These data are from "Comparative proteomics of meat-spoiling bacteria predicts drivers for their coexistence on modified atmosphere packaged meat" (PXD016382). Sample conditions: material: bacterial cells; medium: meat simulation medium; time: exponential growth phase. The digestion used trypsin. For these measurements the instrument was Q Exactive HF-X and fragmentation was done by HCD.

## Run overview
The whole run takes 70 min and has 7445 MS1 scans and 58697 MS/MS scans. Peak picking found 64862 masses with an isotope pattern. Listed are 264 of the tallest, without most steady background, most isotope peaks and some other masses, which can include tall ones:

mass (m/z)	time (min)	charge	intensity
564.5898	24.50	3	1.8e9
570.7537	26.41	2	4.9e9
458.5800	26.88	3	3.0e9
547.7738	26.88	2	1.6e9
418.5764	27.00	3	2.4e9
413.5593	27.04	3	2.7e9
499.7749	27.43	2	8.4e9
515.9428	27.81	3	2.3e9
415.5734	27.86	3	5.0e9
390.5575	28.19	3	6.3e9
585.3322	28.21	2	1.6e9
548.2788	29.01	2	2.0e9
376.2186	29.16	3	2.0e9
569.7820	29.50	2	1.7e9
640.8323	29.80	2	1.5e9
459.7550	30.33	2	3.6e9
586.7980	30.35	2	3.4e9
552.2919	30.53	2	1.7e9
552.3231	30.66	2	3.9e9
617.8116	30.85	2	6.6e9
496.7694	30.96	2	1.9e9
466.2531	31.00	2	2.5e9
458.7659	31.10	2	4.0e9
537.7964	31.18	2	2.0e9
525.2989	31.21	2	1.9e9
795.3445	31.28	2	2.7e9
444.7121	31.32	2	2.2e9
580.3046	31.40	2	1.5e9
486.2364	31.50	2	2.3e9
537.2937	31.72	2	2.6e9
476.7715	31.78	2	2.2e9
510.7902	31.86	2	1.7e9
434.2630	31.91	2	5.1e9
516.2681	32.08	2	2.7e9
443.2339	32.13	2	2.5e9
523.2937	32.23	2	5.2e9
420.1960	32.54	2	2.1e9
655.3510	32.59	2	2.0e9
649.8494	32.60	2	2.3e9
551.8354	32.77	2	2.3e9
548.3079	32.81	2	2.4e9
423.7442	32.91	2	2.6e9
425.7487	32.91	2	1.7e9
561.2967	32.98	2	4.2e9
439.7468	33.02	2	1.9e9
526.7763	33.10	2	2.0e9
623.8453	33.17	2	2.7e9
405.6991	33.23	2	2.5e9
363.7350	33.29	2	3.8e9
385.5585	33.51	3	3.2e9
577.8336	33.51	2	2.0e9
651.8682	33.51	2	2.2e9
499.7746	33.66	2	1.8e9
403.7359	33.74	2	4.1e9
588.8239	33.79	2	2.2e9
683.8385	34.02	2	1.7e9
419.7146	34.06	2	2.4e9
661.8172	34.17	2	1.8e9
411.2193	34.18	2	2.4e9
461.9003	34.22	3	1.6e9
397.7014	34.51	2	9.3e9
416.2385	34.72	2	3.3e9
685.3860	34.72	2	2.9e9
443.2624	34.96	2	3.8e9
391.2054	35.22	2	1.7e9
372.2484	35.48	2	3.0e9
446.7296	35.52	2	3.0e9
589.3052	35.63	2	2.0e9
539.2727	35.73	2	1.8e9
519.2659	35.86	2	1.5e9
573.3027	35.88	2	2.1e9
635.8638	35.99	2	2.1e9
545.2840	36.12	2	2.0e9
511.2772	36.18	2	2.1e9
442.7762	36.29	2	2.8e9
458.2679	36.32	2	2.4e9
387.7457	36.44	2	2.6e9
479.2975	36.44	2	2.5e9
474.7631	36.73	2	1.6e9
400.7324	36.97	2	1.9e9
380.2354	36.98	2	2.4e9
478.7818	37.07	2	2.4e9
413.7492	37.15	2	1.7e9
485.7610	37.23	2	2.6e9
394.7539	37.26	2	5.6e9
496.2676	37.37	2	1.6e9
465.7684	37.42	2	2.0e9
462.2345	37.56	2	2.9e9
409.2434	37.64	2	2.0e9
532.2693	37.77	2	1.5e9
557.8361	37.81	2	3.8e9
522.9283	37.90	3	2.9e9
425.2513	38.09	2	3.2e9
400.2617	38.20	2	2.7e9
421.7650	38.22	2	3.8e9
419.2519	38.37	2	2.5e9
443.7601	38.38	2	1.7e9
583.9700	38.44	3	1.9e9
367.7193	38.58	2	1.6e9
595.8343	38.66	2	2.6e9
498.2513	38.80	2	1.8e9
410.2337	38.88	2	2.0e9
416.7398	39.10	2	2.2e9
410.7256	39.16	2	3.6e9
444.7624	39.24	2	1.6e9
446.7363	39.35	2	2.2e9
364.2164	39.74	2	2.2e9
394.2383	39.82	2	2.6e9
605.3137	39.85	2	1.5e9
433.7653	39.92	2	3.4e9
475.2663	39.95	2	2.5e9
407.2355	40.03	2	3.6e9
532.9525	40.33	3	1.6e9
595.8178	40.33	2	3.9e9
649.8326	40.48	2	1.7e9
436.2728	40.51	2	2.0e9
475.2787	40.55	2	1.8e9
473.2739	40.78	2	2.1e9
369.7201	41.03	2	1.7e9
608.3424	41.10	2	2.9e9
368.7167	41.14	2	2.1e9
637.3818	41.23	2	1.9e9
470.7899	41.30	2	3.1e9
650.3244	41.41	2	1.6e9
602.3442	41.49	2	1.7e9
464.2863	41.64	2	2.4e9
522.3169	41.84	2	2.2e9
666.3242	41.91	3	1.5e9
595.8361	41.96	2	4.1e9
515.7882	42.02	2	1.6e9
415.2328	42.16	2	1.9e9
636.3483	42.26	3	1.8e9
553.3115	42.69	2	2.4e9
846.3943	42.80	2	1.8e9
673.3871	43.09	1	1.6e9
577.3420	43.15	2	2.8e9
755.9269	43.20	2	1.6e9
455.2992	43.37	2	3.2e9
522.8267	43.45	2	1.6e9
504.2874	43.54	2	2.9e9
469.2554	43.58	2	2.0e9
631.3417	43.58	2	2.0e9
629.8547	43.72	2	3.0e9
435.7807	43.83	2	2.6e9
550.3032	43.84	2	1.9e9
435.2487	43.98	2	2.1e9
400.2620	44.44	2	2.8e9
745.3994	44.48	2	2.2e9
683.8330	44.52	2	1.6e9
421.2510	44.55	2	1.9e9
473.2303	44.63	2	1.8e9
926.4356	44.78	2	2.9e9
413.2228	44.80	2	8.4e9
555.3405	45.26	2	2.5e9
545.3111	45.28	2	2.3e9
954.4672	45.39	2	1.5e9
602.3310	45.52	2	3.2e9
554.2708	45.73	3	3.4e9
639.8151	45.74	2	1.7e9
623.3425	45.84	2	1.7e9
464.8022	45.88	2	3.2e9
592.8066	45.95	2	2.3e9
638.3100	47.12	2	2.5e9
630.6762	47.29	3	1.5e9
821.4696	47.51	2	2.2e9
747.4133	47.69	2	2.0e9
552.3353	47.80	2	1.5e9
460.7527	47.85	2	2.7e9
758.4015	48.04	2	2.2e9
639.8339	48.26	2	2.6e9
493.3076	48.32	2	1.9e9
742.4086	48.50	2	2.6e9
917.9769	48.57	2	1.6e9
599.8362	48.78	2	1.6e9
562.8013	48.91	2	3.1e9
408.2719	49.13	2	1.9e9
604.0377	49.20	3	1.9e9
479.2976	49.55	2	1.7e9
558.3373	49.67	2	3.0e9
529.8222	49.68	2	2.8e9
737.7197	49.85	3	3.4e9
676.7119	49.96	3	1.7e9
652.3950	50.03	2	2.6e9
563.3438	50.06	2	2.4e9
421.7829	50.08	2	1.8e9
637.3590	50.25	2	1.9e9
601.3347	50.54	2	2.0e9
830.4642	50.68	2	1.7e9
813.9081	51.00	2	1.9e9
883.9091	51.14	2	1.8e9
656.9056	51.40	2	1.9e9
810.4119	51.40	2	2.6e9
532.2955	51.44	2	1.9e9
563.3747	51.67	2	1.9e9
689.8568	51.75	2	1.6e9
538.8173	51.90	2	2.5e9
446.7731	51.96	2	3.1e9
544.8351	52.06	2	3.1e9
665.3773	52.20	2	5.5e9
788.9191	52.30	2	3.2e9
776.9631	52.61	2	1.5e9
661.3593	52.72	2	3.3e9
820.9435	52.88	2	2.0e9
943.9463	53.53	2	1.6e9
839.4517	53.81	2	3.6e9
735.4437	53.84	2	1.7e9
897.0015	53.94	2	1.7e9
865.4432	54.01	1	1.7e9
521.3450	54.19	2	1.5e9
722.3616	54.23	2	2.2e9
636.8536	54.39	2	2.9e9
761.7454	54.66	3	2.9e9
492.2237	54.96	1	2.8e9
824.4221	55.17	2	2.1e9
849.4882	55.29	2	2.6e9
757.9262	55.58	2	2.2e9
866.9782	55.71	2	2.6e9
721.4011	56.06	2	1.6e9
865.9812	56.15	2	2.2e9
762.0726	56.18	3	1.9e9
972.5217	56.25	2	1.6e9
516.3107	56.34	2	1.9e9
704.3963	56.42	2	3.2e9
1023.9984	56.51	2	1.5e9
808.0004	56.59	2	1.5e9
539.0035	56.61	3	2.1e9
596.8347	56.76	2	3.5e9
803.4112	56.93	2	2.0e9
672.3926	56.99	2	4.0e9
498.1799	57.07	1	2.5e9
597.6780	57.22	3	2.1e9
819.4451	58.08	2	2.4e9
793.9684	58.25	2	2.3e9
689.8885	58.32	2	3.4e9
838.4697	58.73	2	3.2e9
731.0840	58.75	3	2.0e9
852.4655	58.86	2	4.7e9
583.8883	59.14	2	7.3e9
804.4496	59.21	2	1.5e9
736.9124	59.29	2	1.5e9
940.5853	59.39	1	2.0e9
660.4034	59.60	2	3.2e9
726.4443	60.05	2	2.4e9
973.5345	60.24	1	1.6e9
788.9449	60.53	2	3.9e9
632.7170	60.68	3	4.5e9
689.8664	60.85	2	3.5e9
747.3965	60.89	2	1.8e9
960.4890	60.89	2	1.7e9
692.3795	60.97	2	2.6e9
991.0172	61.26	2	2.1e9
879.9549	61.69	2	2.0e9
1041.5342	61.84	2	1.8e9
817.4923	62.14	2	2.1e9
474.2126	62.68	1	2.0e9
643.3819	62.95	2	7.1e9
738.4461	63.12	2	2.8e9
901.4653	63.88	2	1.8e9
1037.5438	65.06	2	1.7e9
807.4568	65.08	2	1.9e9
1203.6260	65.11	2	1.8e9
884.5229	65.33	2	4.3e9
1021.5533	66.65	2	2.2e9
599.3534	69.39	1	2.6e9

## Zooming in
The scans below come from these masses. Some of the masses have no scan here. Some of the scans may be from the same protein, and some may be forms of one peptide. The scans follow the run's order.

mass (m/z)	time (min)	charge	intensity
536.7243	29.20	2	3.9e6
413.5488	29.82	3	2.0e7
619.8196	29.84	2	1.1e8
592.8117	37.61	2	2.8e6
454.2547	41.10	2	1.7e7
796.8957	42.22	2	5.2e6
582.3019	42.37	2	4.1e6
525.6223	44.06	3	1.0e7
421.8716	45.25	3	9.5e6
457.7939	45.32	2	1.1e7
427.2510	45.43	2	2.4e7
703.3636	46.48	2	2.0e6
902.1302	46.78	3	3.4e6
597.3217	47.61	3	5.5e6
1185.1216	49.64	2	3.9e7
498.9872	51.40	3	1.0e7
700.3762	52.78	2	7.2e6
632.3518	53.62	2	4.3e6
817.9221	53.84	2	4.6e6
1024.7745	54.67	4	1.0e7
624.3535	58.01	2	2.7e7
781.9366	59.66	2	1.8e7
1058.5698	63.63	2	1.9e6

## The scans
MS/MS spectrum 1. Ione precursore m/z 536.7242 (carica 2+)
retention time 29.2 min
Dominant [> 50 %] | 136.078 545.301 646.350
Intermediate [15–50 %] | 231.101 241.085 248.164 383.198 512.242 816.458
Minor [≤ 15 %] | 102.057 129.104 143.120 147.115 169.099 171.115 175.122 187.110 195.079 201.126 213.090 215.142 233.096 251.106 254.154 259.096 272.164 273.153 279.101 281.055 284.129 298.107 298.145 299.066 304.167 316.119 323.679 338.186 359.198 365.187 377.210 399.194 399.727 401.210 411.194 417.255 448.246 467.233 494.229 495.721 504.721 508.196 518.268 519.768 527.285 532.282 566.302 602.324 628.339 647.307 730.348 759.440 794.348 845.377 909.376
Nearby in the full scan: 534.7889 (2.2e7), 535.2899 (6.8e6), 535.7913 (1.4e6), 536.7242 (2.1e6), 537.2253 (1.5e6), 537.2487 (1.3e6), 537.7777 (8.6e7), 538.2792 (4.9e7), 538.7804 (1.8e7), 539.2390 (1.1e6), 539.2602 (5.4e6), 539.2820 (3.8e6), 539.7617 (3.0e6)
Matched peaks:
175.122	y_1+ +R
304.167	y_2+ +E
417.255	y_3+ +I
532.282	y_4+ +D
647.307	y_5+ +D
794.348	y_6+ +M(+15.99)
909.376	y_7+ +D
279.101	b_2+ +YD
730.348	y_6-CH4SO+
845.377	y_7-CH4SO+
251.106	a_2+
504.721	precursor-CH4SO++
102.057	Imm-E
136.078	Imm-Y
Interpretation: YDM(+15.99)DDIER
Certainty: 99%
Alternative assignments: nothing close
Source protein: Glutamyl-tRNA reductase (hemA, A0A1D2KTM0)

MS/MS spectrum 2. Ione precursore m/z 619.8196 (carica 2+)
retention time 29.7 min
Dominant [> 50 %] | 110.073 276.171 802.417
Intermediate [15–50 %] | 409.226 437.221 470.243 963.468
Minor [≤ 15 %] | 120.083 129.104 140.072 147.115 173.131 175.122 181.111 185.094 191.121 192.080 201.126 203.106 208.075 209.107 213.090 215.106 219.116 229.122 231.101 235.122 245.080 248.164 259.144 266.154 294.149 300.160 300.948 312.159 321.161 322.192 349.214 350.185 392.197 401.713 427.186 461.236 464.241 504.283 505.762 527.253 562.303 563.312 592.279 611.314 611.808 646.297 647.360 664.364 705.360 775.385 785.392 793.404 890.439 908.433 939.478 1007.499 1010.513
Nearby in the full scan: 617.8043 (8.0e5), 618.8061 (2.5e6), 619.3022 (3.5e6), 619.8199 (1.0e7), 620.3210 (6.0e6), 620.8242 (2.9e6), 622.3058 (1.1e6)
Matched peaks:
175.122	y_1+ +R
276.171	y_2+ +T
592.279	y_5+ +NSD
705.360	y_6+ +I
802.417	y_7+ +P
401.713	y_7++
939.478	y_8+ +H
470.243	y_8++
1010.513	y_9+ +A
505.762	y_9++
562.303	y_10++ +I
229.122	b_2+ +DI
300.160	b_3+ +A
437.221	b_4+ +H
647.360	b_6+ +PI
963.468	b_9+ +NSD
259.144	y_2-NH3+
785.392	y_7-NH3+
461.236	y_8-H2O++
201.126	a_2+
409.226	a_4+
181.111	int. AH-CO
209.107	int. AH
235.122	int. HP
322.192	int. IAH
527.253	int. PINSD
110.073	Imm-H
Interpretation: DIAHPINSDTR
Certainty: 99%
Alternative assignments: nothing close
Source protein: Putative septation protein SpoVG (spoVG, A0A2X0PUR9)
Likely also present: ETVDETVDTTK (2+, m/z 619.30): y_1+ 147.115, b_2+ 231.101, y_2+ 248.164, y_3+ 349.214, y_4+ 464.241, y_5+ 563.312, y_6+ 664.364, y_7+ 793.404, y_8+ 908.433, y_9+ 1007.499

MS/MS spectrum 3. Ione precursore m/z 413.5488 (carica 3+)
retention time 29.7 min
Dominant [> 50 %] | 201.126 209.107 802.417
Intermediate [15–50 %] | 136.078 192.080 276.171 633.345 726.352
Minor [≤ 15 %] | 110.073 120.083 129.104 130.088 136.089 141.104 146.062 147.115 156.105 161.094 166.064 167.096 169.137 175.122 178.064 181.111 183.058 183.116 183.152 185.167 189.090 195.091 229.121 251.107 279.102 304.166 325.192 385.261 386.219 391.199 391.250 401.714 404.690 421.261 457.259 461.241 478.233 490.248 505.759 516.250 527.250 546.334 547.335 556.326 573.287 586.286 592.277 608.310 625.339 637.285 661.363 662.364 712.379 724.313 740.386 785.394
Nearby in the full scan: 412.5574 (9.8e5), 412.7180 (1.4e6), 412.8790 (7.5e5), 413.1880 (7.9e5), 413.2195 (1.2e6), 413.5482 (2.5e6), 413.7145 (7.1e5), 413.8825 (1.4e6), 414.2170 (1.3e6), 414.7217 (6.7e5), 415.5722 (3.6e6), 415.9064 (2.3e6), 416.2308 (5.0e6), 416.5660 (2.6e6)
The same neutral mass as scan 2, in a different charge state and at about the same time. Shared peaks include scan 2's b_2+, y_1+, y_2+, y_5+, y_7+, y_7++ and y_9++.
Matched peaks:
175.122	y_1+ +R
276.171	y_2+ +T
391.199	y_3+ +D
478.233	y_4+ +S
592.277	y_5+ +N
802.417	y_7+ +PI
401.714	y_7++
505.759	y_9++ +AH
229.121	b_2+ +DI
785.394	y_7-NH3+
461.241	y_8-H2O++
201.126	a_2+
325.192	int. PIN
527.250	int. PINSD
110.073	Imm-H
Interpretation: DIAHPINSDTR
Certainty: 99%
Alternative assignments: nothing close
Source protein: Putative septation protein SpoVG (spoVG, A0A2X0PUR9)

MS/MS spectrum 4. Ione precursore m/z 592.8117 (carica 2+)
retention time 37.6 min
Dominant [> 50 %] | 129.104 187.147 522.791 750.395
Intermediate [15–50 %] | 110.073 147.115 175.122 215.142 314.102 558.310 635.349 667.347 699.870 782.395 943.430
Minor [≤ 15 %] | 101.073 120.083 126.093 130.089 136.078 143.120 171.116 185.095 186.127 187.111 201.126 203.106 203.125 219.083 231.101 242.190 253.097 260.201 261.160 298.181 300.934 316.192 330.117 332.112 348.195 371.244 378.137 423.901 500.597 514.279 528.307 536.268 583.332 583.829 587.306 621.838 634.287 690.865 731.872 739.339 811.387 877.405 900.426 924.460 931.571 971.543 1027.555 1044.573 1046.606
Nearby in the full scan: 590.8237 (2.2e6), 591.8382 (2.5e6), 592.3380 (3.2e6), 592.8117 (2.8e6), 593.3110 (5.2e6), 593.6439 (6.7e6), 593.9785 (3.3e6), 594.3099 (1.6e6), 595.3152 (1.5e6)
Matched peaks:
147.115	y_1+ +K
261.160	y_2+ +N
348.195	y_3+ +S
739.339	y_6+ +FED
943.430	y_8+ +GF
536.268	y_9++ +K
242.190	b_2+ +LK
924.460	b_8+
129.104	y_1-H2O+
130.089	y_1-NH3+
120.083	Imm-F
Interpretation: LKGFFEDSNK
Certainty: 90%
Alternative assignments: nothing close
Source protein: DUF1027 domain-containing protein (BTBSAS_10106, A0A1D2LL36)

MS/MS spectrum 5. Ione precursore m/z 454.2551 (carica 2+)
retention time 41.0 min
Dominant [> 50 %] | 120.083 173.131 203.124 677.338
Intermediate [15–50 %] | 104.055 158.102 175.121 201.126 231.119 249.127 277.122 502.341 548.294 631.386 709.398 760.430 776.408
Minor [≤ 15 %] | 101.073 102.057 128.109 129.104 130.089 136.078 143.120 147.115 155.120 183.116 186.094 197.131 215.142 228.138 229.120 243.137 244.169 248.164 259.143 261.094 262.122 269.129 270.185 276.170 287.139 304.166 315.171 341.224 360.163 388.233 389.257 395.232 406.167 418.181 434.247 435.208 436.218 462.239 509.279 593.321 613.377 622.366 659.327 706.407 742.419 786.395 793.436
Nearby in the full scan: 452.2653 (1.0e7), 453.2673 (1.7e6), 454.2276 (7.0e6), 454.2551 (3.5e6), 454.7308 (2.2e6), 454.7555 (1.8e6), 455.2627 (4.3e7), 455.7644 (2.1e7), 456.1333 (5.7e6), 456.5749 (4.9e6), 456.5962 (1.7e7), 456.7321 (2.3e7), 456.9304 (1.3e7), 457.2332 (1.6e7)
Matched peaks:
175.121	y_1+ +R
276.170	y_2+ +T
389.257	y_3+ +I
502.341	y_4+ +L
631.386	y_5+ +E
760.430	y_6+ +Q(+0.98)
277.122	b_2+ +FQ(+0.98)
406.167	b_3+ +E
259.143	y_2-NH3+
613.377	y_5-H2O+
742.419	y_6-H2O+
249.127	a_2+
102.057	Imm-E
120.083	Imm-F
Interpretation: FQ(+0.98)ELITR
Certainty: 99%
Alternative assignments: nothing close
Source protein: Malonate-semialdehyde dehydrogenase (iolA, A0AAW9JSD8, Carnobacterium maltaromaticum)

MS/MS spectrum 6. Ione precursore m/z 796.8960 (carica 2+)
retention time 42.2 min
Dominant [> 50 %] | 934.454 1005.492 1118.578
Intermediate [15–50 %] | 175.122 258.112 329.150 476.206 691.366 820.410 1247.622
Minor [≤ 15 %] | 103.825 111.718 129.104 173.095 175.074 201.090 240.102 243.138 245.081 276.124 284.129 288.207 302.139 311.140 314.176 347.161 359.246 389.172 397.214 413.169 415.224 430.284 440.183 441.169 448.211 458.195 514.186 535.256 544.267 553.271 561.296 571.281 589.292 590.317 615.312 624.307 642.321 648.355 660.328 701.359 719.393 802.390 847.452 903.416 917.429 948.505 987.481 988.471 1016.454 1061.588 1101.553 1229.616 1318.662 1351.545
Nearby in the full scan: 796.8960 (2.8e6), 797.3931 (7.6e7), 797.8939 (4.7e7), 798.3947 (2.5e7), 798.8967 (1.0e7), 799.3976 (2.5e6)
Matched peaks:
175.122	y_1+ +R
648.355	y_5+
719.393	y_6+ +A
847.452	y_7+ +Q
948.505	y_8+ +T
1061.588	y_9+ +I
245.081	b_2+ +DE
514.186	b_5-H2O+
Interpretation: DEESAITQAPYNVR
Certainty: 90%
Alternative assignments: nothing close
Source protein: Putative transcriptional regulator, Fnr family (BTBSAS_40016, A0A2X0QEI4)
Likely also present: SSTAELANETC(+57.02)AAIR (2+, m/z 797.39): b_2+ 175.074, b_3+ 276.124, y_2+ 288.207, b_4+ 347.161, y_3+ 359.246, y_4+ 430.284, b_5+ 476.206, b_6+ 589.292, y_5+ 590.317, b_7+ 660.328, y_6+ 691.366, y_7+ 820.410, b_9+ 903.416, y_8+ 934.454, y_9+ 1005.492, y_10+ 1118.578, y_11+ 1247.622, y_12+ 1318.662

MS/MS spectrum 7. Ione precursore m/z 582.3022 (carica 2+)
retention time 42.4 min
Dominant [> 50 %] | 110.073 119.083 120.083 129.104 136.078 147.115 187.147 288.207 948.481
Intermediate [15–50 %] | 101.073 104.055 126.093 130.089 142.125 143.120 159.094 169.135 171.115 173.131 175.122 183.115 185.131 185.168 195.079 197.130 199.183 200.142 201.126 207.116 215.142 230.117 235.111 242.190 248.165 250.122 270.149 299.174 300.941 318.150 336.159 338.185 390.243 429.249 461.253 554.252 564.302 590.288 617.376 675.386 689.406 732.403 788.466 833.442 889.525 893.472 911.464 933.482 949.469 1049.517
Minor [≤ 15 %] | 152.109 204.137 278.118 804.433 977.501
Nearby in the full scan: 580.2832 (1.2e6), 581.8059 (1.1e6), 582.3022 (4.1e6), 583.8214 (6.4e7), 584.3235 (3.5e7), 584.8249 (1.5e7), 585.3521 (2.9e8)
Matched peaks:
147.115	y_1+ +K
248.165	y_2+ +T
390.243	y_4+ +AA
689.406	y_6+ +WL
804.433	y_7+ +D
933.482	y_8+ +E
230.117	b_2+ +TQ
129.104	y_1-H2O+
130.089	y_1-NH3+
101.073	Imm-Q
159.094	Imm-W
Interpretation: TQEDWLAATK as its M+1 isotope
Certainty: 90%
Alternative assignments: nothing close
Source protein: Phage tail tape measure protein (CNY62_02425, A0A291BW48)

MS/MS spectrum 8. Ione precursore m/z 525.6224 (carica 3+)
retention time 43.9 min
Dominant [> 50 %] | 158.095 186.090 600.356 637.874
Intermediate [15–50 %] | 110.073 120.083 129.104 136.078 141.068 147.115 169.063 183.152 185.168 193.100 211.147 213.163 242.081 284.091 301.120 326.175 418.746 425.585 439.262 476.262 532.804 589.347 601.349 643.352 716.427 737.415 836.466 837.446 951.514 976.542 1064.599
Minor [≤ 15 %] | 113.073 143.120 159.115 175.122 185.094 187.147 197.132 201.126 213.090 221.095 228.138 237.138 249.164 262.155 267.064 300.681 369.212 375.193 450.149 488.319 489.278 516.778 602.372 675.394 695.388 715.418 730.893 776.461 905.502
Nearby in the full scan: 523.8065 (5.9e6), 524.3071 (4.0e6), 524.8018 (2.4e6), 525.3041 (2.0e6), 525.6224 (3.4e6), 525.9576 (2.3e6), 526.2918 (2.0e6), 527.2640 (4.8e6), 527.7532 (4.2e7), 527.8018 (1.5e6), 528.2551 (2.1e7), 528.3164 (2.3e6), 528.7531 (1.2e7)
Matched peaks:
175.122	y_1+ +R
262.155	y_2+ +S
600.356	y_5+ +PQI
300.681	y_5++
737.415	y_6+ +H
369.212	y_6++
418.746	y_7++ +V
951.514	y_8+ +D
476.262	y_8++
1064.599	y_9+ +L
532.804	y_9++
589.347	y_10++ +I
637.874	y_11++ +P
425.585	y_11+++
695.388	y_12++ +D
186.090	b_2+ +NA
301.120	b_3+ +D
169.063	b_2-NH3+
284.091	b_3-NH3+
158.095	a_2+
183.152	int. PI-CO
185.094	int. DP-CO
201.126	int. IS
211.147	int. PI
213.090	int. DP
237.138	int. VH
326.175	int. DPI
439.262	int. DPIL
675.394	int. PILDVH
110.073	Imm-H
Interpretation: NADPILDVHPQISR
Certainty: 99%
Alternative assignments: nothing close
Source protein: Glutamyl-tRNA reductase (hemA, A0A1D2KTM0)

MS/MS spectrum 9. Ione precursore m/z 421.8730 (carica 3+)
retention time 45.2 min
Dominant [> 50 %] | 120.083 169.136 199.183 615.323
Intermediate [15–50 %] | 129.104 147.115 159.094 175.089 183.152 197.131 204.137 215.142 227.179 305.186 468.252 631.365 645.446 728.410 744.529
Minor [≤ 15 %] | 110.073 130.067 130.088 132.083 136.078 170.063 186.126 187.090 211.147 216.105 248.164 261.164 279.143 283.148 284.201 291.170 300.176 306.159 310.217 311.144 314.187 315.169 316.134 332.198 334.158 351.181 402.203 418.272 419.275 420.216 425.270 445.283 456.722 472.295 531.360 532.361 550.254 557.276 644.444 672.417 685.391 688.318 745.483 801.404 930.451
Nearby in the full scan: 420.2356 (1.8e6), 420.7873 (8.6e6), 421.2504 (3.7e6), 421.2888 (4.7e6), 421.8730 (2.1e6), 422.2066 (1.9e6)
Matched peaks:
147.115	y_1+ +K
204.137	y_2+ +G
291.170	y_3+ +S
420.216	y_4+ +E
557.276	y_5+ +H
279.143	y_5++
688.318	y_6+ +M
801.404	y_7+ +L
930.451	y_8+ +E
334.158	b_2+ +FW
129.104	y_1-H2O+
130.088	y_1-NH3+
186.126	y_2-H2O+
402.203	y_4-H2O+
456.722	y_8-H2O++
550.254	y_9-NH3++
110.073	Imm-H
120.083	Imm-F
159.094	Imm-W
Interpretation: FWELMHESGK
Certainty: 99%
Alternative assignments: nothing close
Source protein: GTPase possibly involved in regulator sRNA degradation (yvcJ, A0A2X0QHX9)

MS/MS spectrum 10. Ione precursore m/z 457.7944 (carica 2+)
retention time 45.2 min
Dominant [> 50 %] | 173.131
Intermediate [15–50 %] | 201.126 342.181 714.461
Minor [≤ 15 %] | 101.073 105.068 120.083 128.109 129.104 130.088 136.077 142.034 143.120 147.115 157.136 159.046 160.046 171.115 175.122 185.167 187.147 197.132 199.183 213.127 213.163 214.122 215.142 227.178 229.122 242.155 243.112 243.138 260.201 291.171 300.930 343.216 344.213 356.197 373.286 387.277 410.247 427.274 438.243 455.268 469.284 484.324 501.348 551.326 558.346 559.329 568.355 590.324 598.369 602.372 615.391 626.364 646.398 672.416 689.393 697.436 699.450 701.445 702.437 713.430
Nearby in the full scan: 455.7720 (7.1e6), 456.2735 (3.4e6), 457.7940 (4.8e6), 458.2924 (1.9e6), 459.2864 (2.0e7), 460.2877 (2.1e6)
Matched peaks:
147.115	y_1+ +K
260.201	y_2+ +I
373.286	y_3+ +I
501.348	y_4+ +Q
615.391	y_5+ +N
714.461	y_6+ +V
201.126	b_2+ +SI
129.104	y_1-H2O+
130.088	y_1-NH3+
484.324	y_4-NH3+
598.369	y_5-NH3+
697.436	y_6-NH3+
173.131	a_2+
185.167	int. IV-CO
199.183	int. II-CO
213.163	int. IV
214.122	int. VN
227.178	int. II
242.155	int. QI
243.112	int. NQ
342.181	int. VNQ
356.197	int. NQI
455.268	int. IVNQ
469.284	int. NQII
101.073	Imm-Q
Interpretation: SIVNQIIK
Certainty: 99%
Alternative assignments: nothing close
Source protein: Glutamyl-tRNA reductase (hemA, A0A1D2KTM0)

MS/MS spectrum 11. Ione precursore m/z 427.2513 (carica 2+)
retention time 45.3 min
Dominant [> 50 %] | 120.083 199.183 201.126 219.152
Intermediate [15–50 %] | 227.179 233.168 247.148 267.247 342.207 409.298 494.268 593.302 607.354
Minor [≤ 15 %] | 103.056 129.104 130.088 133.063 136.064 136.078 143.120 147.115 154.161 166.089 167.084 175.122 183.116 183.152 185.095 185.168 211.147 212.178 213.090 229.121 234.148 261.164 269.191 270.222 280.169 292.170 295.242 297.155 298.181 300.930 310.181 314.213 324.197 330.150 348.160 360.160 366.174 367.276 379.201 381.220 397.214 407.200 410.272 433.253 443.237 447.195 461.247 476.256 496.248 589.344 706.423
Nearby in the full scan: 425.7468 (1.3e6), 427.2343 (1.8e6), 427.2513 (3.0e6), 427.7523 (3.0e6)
Matched peaks:
147.115	y_1+ +K
310.181	y_2+ +Y
397.214	y_3+ +S
494.268	y_4+ +P
607.354	y_5+ +L
706.423	y_6+ +V
247.148	b_2+ +FV
129.104	y_1-H2O+
130.088	y_1-NH3+
292.170	y_2-H2O+
379.201	y_3-H2O+
476.256	y_4-H2O+
589.344	y_5-H2O+
219.152	a_2+
167.084	int. PS-H2O
183.152	int. LP-CO
185.095	int. PS
211.147	int. LP
280.169	int. LPS-H2O
298.181	int. LPS
330.150	int. PSY-H2O
348.160	int. PSY
461.247	int. LPSY
120.083	Imm-F
136.078	Imm-Y
Interpretation: FVLPSYK
Certainty: 99%
Alternative assignments: nothing close
Source protein: GTPase possibly involved in regulator sRNA degradation (yvcJ, A0A2X0QHX9)

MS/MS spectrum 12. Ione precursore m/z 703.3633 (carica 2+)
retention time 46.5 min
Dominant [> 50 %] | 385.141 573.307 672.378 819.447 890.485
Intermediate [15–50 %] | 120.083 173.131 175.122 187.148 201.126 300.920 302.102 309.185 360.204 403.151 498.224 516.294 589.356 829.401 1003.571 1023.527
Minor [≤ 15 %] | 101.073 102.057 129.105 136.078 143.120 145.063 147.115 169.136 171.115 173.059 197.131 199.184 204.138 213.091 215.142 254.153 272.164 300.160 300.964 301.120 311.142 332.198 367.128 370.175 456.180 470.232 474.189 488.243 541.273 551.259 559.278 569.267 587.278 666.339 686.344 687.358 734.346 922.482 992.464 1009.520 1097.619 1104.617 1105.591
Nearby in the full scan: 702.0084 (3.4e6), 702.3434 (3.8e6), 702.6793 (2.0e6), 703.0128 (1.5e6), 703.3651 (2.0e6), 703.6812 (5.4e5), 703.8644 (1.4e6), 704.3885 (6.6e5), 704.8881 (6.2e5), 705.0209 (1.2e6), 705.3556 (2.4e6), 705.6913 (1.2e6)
Matched peaks:
147.115	y_1+ +K
204.138	y_2+ +G
332.198	y_4+ +GA
573.307	y_7+ +GPS
672.378	y_8+ +V
819.447	y_9+ +F
890.485	y_10+ +A
587.278	b_6+
734.346	b_7+ +F
129.105	y_1-H2O+
498.224	b_5-H2O+
569.267	b_6-H2O+
102.057	a_1+
559.278	a_6+
254.153	int. VGP
272.164	int. TVA
370.175	int. PSGAG
120.083	Imm-F
Interpretation: EGETVAFVGPSGAGK
Certainty: 99%
Alternative assignments: nothing close
Source protein: Multidrug resistance ABC transporter ATP-binding and permease protein (RAK27_04810, A0AAW9JRP8, Carnobacterium maltaromaticum)

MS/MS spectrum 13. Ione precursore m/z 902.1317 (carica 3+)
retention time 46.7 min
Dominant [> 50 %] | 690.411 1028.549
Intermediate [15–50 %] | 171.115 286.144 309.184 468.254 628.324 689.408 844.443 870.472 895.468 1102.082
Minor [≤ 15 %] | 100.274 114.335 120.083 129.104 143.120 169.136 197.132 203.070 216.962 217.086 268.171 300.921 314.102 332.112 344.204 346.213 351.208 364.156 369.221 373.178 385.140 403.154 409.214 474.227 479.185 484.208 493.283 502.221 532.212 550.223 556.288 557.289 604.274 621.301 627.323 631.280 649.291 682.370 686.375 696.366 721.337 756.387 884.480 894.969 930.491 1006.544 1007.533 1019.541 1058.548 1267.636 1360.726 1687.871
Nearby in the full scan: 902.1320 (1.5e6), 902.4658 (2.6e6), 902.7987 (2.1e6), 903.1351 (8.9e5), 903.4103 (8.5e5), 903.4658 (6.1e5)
Matched peaks:
468.254	y_4+
1006.544	y_10+
1360.726	y_13+ +PEK
1687.871	y_16+ +PTE
844.443	y_16++
894.969	y_17++ +T
930.491	y_18++ +A
1028.549	y_20++ +PV
1102.082	y_21++ +F
1267.636	y_24++ +DSE
171.115	b_2+ +VA
286.144	b_3+ +D
373.178	b_4+ +S
502.221	b_5+ +E
649.291	b_6+ +F
129.104	y_1-H2O+
1019.541	y_20-H2O++
484.208	b_5-H2O+
631.280	b_6-H2O+
143.120	a_2+
474.227	a_5+
621.301	a_6+
169.136	int. PV-CO
197.132	int. PV
203.070	int. DS
217.086	int. SE
268.171	int. PVA
314.102	int. DSE-H2O
332.112	int. DSE
344.204	int. FPV
364.156	int. SEF
369.221	int. PVAT
403.154	int. ADSE
479.185	int. DSEF
120.083	Imm-F
895.468	y_17++ iso1
Interpretation: VADSEFPVATPTEPEKPAALADGTYK
Certainty: 90%
Alternative assignments: nothing close
Source protein: NEAT domain-containing protein (CNY62_10205, A0A291KHS3)

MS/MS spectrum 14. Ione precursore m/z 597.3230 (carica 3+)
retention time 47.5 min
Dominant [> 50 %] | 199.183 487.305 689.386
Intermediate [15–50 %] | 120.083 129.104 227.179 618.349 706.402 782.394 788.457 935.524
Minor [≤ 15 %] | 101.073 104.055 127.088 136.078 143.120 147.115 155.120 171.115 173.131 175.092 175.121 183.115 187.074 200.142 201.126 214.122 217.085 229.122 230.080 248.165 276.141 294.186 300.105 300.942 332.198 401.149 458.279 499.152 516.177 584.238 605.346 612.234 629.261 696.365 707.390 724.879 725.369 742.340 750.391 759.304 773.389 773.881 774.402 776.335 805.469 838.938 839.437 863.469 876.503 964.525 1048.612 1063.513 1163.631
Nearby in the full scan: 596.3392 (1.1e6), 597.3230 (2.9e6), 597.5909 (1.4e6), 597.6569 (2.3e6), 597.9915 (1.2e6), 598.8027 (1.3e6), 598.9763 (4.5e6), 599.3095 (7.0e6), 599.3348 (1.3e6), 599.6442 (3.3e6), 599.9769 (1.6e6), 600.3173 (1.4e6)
Matched peaks:
175.121	y_1+ +R
487.305	y_4+ +PSK
618.349	y_5+ +M
689.386	y_6+ +A
788.457	y_7+ +V
935.524	y_8+ +F
1048.612	y_9+ +L
1163.631	y_10+ +D
696.365	y_12++ +NN
724.879	y_13++ +G
782.394	y_14++ +D
838.938	y_15++ +I
227.179	b_2+ +II
742.340	b_7+
773.389	y_14-H2O++
773.881	y_14-NH3++
199.183	a_2+
143.120	int. VA-CO
171.115	int. VA
201.126	int. ID-CO
229.122	int. ID
230.080	int. ND
401.149	int. DGNN
104.055	Imm-M
120.083	Imm-F
839.437	y_15++ iso1
Interpretation: IIDGNNDLFVAMPSKR
Certainty: 99%
Alternative assignments: nothing close
Source protein: Putative septation protein SpoVG (spoVG, A0A2X0PUR9)

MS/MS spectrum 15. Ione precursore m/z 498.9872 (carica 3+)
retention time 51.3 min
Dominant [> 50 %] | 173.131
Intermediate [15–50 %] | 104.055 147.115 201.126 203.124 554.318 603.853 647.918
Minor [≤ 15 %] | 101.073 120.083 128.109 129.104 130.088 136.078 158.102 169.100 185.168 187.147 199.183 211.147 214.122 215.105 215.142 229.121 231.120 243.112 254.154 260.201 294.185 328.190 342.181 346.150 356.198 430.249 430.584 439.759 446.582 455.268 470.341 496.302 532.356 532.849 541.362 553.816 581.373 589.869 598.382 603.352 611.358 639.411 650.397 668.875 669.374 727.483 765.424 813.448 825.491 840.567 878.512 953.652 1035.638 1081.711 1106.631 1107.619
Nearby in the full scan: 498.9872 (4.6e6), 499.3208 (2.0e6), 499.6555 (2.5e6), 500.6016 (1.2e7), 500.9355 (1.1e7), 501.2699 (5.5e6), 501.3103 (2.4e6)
Relative to scan 10, the neutral mass is about 580.37 Da heavier. Shared peaks include that scan's b_2+, y_1+ and y_2+. Moved by the same mass: scan 10's y_3+ to 953.652 (y_8+ here), y_4+ to 1081.711 (y_9+ here).
Matched peaks:
147.115	y_1+ +K
260.201	y_2+ +I
187.147	y_3++ +I
470.341	y_4+ +P
727.483	y_6+ +KE
840.567	y_7+ +I
953.652	y_8+ +I
1081.711	y_9+ +Q
541.362	y_9++
598.382	y_10++ +N
647.918	y_11++ +V
201.126	b_2+ +SI
129.104	y_1-H2O+
130.088	y_1-NH3+
581.373	y_5-H2O+
532.356	y_9-H2O++
532.849	y_9-NH3++
589.869	y_10-NH3++
173.131	a_2+
211.147	int. PI
214.122	int. VN
243.112	int. NQ
342.181	int. VNQ
356.198	int. NQI
455.268	int. IVNQ
101.073	Imm-Q
Interpretation: SIVNQIIKEPIIK
Certainty: 99%
Alternative assignments: nothing close
Source protein: Glutamyl-tRNA reductase (hemA, A0A1D2KTM0)

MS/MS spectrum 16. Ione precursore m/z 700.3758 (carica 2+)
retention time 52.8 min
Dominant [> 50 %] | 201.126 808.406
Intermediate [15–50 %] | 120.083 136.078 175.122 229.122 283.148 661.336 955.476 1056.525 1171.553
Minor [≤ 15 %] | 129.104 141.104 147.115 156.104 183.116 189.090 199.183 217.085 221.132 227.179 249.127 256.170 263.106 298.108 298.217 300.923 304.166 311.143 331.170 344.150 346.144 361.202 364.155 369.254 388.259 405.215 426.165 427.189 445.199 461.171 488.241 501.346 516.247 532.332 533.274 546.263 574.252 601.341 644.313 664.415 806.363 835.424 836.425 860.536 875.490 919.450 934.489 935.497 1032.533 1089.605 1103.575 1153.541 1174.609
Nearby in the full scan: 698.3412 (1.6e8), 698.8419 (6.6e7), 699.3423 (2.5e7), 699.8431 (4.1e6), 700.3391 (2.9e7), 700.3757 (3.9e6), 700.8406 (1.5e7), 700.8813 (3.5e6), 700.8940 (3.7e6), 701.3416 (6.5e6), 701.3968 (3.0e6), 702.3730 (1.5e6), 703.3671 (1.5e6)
Matched peaks:
147.115	y_1+ +K
388.259	y_3+ +QI
501.346	y_4+ +I
664.415	y_5+ +Y
860.536	y_7+ +PV
1089.605	y_9+ +DN
311.143	b_2+ +YF
426.165	b_3+ +D
129.104	y_1-H2O+
283.148	a_2+
120.083	Imm-F
136.078	Imm-Y
Interpretation: YFDNPVYIQIK
Certainty: 99%
Alternative assignments: nothing close
Source protein: NEAT domain-containing protein (CNY62_10205, A0A291KHS3)
Likely also present: DIDTFFQQTER (2+, m/z 700.34): y_1+ 175.122, b_2+ 229.122, y_2+ 304.166, b_3+ 344.150, y_3+ 405.215, b_4+ 445.199, y_4+ 533.274, y_5+ 661.336, y_6+ 808.406, y_7+ 955.476, y_8+ 1056.525, y_9+ 1171.553

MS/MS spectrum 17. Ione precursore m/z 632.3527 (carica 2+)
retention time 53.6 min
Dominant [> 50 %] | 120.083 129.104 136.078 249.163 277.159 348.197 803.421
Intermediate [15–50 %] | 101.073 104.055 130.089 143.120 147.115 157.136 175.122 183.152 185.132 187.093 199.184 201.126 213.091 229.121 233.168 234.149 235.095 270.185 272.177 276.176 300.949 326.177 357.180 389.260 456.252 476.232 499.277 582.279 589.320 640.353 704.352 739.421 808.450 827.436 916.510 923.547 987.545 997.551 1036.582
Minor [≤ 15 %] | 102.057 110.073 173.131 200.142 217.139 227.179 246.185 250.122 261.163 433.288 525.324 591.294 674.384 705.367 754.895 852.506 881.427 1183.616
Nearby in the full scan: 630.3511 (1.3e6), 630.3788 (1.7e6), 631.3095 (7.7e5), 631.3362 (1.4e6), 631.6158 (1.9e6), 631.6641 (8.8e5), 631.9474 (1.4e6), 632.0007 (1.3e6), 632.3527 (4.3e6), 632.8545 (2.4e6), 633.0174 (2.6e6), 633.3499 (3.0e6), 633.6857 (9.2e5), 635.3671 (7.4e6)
Matched peaks:
175.122	y_1+ +R
272.177	y_2+ +P
476.232	y_4+ +GM(+15.99)
589.320	y_5+ +L
704.352	y_6+ +D
803.421	y_7+ +V
916.510	y_8+ +I
987.545	y_9+ +A
277.159	b_2+ +YL
348.197	b_3+ +A
525.324	y_5-CH4SO+
640.353	y_6-CH4SO+
739.421	y_7-CH4SO+
852.506	y_8-CH4SO+
923.547	y_9-CH4SO+
249.163	a_2+
104.055	Imm-M
136.078	Imm-Y
Interpretation: YLAIVDLGM(+15.99)PR
Certainty: 99%
Alternative assignments: nothing close
Source protein: Glutamyl-tRNA reductase (hemA, A0A1D2KTM0)

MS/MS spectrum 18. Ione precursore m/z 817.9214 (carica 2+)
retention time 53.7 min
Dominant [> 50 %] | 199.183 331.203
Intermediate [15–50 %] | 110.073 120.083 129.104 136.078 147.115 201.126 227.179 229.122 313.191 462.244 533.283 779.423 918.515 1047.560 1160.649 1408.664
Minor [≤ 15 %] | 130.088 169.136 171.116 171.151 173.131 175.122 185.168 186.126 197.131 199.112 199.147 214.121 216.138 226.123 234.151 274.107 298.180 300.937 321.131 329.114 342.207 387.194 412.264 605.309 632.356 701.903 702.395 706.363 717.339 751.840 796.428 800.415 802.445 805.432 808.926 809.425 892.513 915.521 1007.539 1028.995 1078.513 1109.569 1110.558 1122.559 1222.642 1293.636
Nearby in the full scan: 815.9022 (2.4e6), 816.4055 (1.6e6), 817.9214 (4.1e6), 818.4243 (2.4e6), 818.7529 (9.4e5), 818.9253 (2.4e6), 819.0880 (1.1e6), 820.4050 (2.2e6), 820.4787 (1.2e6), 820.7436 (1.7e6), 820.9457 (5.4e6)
Matched peaks:
147.115	y_1+ +K
234.151	y_2+ +S
331.203	y_3+ +P
462.244	y_4+ +M
533.283	y_5+ +A
632.356	y_6+ +V
779.423	y_7+ +F
892.513	y_8+ +L
1007.539	y_9+ +D
1122.559	y_10+ +N(+0.98)
1293.636	y_12+ +GN
1408.664	y_13+ +D
227.179	b_2+ +II
342.207	b_3+ +D
129.104	y_1-H2O+
130.088	y_1-NH3+
216.138	y_2-H2O+
313.191	y_3-H2O+
199.183	a_2+
171.116	int. VA
201.126	int. ID-CO
229.122	int. ID
120.083	Imm-F
Interpretation: IIDGNN(+0.98)DLFVAMPSK
Certainty: 90%
Alternative assignments: IIDGN(+0.98)NDLFVAMPSK 5%
The peaks do not settle the modification site.
Source protein: Putative septation protein SpoVG (spoVG, A0A2X0PUR9)

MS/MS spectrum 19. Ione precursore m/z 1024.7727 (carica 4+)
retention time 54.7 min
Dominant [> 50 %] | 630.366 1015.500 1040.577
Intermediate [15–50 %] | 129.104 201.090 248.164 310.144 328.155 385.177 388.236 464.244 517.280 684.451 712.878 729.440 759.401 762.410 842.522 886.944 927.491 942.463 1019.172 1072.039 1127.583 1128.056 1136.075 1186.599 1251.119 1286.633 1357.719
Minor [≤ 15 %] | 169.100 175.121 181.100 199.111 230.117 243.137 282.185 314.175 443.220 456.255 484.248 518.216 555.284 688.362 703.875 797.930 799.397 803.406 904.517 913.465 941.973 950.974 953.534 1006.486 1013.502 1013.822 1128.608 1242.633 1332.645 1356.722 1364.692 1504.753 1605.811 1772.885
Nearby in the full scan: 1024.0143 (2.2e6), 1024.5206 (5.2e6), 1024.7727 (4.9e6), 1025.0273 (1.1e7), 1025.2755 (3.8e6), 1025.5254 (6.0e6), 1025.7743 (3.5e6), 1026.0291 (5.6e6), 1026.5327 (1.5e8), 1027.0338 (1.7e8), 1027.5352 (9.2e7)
Matched peaks:
248.164	y_2+ +TK
464.244	y_4+ +TD
1332.645	y_12+
1772.885	y_16+
886.944	y_16++
950.974	y_17++ +Q
1015.500	y_18++ +E
1072.039	y_19++ +L
1136.075	y_20++ +Q
1186.599	y_21++ +T
1251.119	y_22++ +E
1286.633	y_23++ +A
1364.692	y_25++ +GV
1019.172	y_28+++ +PTE
688.362	b_6+
759.401	b_7+ +A
927.491	b_9+ +PA
1040.577	b_10+ +L
712.878	b_14++
762.410	b_15++ +V
797.930	b_16++ +A
129.104	y_1-H2O+
941.973	y_17-H2O++
942.463	y_17-NH3++
1006.486	y_18-H2O++
703.875	b_14-H2O++
169.100	int. AP
181.100	int. PT-H2O
199.111	int. PT
201.090	int. AE
230.117	int. TQ
243.137	int. LE
282.185	int. PAL
310.144	int. PTE-H2O
328.155	int. PTE
385.177	int. PTEG
484.248	int. PTEGV
518.216	int. PMSMA
555.284	int. PTEGVA
Interpretation: KLPMSMAPALPTEGVAETQLEQPTEITSHSVEEVTDTK as its M+1 isotope
Certainty: 90%
Alternative assignments: nothing close
Source protein: DUF1027 domain-containing protein (BTBSAS_10106, A0A1D2LL36)

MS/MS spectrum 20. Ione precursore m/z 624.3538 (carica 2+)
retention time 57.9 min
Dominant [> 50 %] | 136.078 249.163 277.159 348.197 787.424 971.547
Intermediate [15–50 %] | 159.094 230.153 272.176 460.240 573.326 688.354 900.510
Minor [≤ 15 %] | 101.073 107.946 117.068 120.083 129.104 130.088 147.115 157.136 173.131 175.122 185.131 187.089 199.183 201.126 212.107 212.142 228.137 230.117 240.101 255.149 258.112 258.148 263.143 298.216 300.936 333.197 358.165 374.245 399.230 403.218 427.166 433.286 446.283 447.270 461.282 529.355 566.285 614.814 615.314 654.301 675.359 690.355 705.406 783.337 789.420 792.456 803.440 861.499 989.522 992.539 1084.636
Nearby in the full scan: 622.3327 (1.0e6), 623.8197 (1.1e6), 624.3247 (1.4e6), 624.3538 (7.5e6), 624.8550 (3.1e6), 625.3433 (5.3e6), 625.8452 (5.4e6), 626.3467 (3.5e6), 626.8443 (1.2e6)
Relative to scan 17, the neutral mass is about 16.00 Da lighter. Shared peaks include that scan's b_2+, b_3+, y_1+ and y_2+. Shifted by that mass: that scan's y_4+ to 460.240, y_5+ to 573.326, y_6+ to 688.354, y_7+ to 787.424, y_8+ to 900.510.
Matched peaks:
175.122	y_1+ +R
272.176	y_2+ +P
403.218	y_3+ +M
460.240	y_4+ +G
573.326	y_5+ +L
688.354	y_6+ +D
787.424	y_7+ +V
900.510	y_8+ +I
971.547	y_9+ +A
1084.636	y_10+ +L
277.159	b_2+ +YL
348.197	b_3+ +A
461.282	b_4+ +I
255.149	y_2-NH3+
249.163	a_2+
433.286	a_4+
157.136	int. LA-CO
185.131	int. LA
298.216	int. LAI
399.230	int. AIVD
136.078	Imm-Y
Interpretation: YLAIVDLGMPR
Certainty: 99%
Alternative assignments: nothing close
Source protein: Glutamyl-tRNA reductase (hemA, A0A1D2KTM0)
Likely also present: QEWIDELWK (2+, m/z 623.82): y_1+ 147.115, b_2+ 258.112, y_2+ 333.197, y_3+ 446.283, y_5+ 690.355, y_6+ 803.440, y_7+ 989.522

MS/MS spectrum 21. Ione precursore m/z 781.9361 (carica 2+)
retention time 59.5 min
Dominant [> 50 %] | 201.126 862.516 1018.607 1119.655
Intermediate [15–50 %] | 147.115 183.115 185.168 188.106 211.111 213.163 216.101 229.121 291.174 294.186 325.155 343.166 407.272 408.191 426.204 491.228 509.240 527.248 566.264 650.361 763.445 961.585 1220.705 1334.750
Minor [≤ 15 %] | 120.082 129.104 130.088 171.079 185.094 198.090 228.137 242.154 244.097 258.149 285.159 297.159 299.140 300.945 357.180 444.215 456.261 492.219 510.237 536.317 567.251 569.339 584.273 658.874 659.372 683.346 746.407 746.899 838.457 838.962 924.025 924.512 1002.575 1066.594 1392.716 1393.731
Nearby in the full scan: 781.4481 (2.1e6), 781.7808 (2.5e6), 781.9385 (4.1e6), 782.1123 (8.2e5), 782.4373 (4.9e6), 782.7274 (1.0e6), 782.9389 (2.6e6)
Matched peaks:
147.115	y_1+ +K
294.186	y_2+ +F
407.272	y_3+ +L
536.317	y_4+ +E
650.361	y_5+ +N
763.445	y_6+ +L
862.516	y_7+ +V
961.585	y_8+ +V
1018.607	y_9+ +G
1119.655	y_10+ +T
1220.705	y_11+ +T
1334.750	y_12+ +N
229.121	b_2+ +EV
343.166	b_3+ +N
444.215	b_4+ +T
129.104	y_1-H2O+
130.088	y_1-NH3+
658.874	y_12-H2O++
659.372	y_12-NH3++
211.111	b_2-H2O+
325.155	b_3-H2O+
426.204	b_4-H2O+
527.248	b_5-H2O+
584.273	b_6-H2O+
683.346	b_7-H2O+
201.126	a_2+
185.168	int. VL-CO
188.106	int. NT-CO
198.090	int. NT-H2O
213.163	int. VL
216.101	int. NT
228.137	int. LN
244.097	int. NE
258.149	int. TGV
357.180	int. LNE
120.082	Imm-F
Interpretation: EVNTTGVVLNELFK
Certainty: 99%
Alternative assignments: nothing close
Source protein: Glutamyl-tRNA reductase (hemA, A0A1D2KTM0)

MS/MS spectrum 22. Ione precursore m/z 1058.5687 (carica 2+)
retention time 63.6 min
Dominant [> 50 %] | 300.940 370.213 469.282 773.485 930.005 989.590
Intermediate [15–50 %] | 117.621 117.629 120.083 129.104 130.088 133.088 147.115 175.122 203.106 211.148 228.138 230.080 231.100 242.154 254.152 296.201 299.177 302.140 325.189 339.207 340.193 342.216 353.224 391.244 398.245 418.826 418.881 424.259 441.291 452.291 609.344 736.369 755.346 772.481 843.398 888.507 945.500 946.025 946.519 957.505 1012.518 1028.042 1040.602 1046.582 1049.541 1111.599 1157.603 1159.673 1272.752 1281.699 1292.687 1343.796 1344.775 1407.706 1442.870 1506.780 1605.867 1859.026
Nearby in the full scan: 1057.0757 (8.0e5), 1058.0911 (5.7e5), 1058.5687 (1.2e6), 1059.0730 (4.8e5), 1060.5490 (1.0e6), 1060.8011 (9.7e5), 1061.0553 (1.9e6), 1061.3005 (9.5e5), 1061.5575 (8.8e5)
Matched peaks:
147.115	y_1+ +K
391.244	y_3+ +LM
1046.582	y_9+
1159.673	y_10+ +L
1272.752	y_11+ +L
1343.796	y_12+ +A
1442.870	y_13+ +V
230.080	b_2+ +ND
843.398	b_8+
129.104	y_1-H2O+
130.088	y_1-NH3+
Interpretation: NDNSELVALLTQQNALLMK as its M+1 isotope
Certainty: 70%
Alternative assignments: NDN(+0.98)SELVALLTQQNALLMK 15%
A deamidated peptide is hard to tell from a heavier isotope of the unmodified one.
Source protein: Phage tail tape measure protein (CNY62_02425, A0A291BW48)

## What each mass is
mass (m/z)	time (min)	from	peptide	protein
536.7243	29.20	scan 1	YDM(+15.99)DDIER	hemA
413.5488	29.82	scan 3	DIAHPINSDTR	spoVG
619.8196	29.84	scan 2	DIAHPINSDTR	spoVG
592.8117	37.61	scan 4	LKGFFEDSNK	DUF1027 domain-containing protein (A0A1D2LL36)
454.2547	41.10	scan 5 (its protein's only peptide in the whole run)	FQ(+0.98)ELITR	iolA (rests on one peptide)
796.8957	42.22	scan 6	DEESAITQAPYNVR	Putative transcriptional regulator, Fnr family (A0A2X0QEI4)
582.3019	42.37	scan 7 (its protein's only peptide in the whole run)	TQEDWLAATK as its M+1 isotope	Phage tail tape measure protein (A0A291BW48) (rests on one peptide)
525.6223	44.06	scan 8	NADPILDVHPQISR	hemA
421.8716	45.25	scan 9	FWELMHESGK	yvcJ
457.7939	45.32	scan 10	SIVNQIIK	hemA
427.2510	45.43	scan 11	FVLPSYK	yvcJ
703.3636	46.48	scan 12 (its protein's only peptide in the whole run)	EGETVAFVGPSGAGK	Multidrug resistance ABC transporter ATP-binding and permease protein (A0AAW9JRP8) (rests on one peptide)
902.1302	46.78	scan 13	VADSEFPVATPTEPEKPAALADGTYK	NEAT domain-containing protein (A0A291KHS3)
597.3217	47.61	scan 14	IIDGNNDLFVAMPSKR	spoVG
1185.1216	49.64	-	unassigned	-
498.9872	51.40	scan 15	SIVNQIIKEPIIK	hemA
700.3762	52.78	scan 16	YFDNPVYIQIK	NEAT domain-containing protein (A0A291KHS3)
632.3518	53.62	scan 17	YLAIVDLGM(+15.99)PR	hemA
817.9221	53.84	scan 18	IIDGNN(+0.98)DLFVAMPSK (site uncertain)	spoVG
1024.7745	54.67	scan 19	KLPMSMAPALPTEGVAETQLEQPTEITSHSVEEVTDTK as its M+1 isotope	DUF1027 domain-containing protein (A0A1D2LL36)
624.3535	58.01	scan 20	YLAIVDLGMPR	hemA
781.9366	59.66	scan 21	EVNTTGVVLNELFK	hemA
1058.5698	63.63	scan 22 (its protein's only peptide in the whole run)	NDNSELVALLTQQNALLMK as its M+1 isotope (uncertain)	Phage tail tape measure protein (A0A291BW48) (rests on one peptide)

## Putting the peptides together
- Scans 1, 8, 10, 15, 17, 20 and 21: 6 peptides of Glutamyl-tRNA reductase (hemA, A0A1D2KTM0). These scans cover residues 130-143, 270-302 and 381-393 of its 430 residues.
- Scans 2, 3, 14 and 18: 3 peptides of Putative septation protein SpoVG (spoVG, A0A2X0PUR9). These scans cover residues 36-51 and 59-69 of its 104 residues.
- Scans 4 and 19: 2 peptides of DUF1027 domain-containing protein (BTBSAS_10106, A0A1D2LL36). These scans cover residues 49-58 and 88-125 of its 135 residues.
- Scans 7 and 22: 2 peptides of Phage tail tape measure protein (CNY62_02425, A0A291BW48). These scans cover residues 1003-1012 and 1798-1816 of its 1854 residues.
- Scans 9 and 11: 2 peptides of GTPase possibly involved in regulator sRNA degradation (yvcJ, A0A2X0QHX9). These scans cover residues 46-55 and 235-241 of its 291 residues.
- Scans 13 and 16: 2 peptides of NEAT domain-containing protein (CNY62_10205, A0A291KHS3). These scans cover residues 308-333 and 352-362 of its 1474 residues.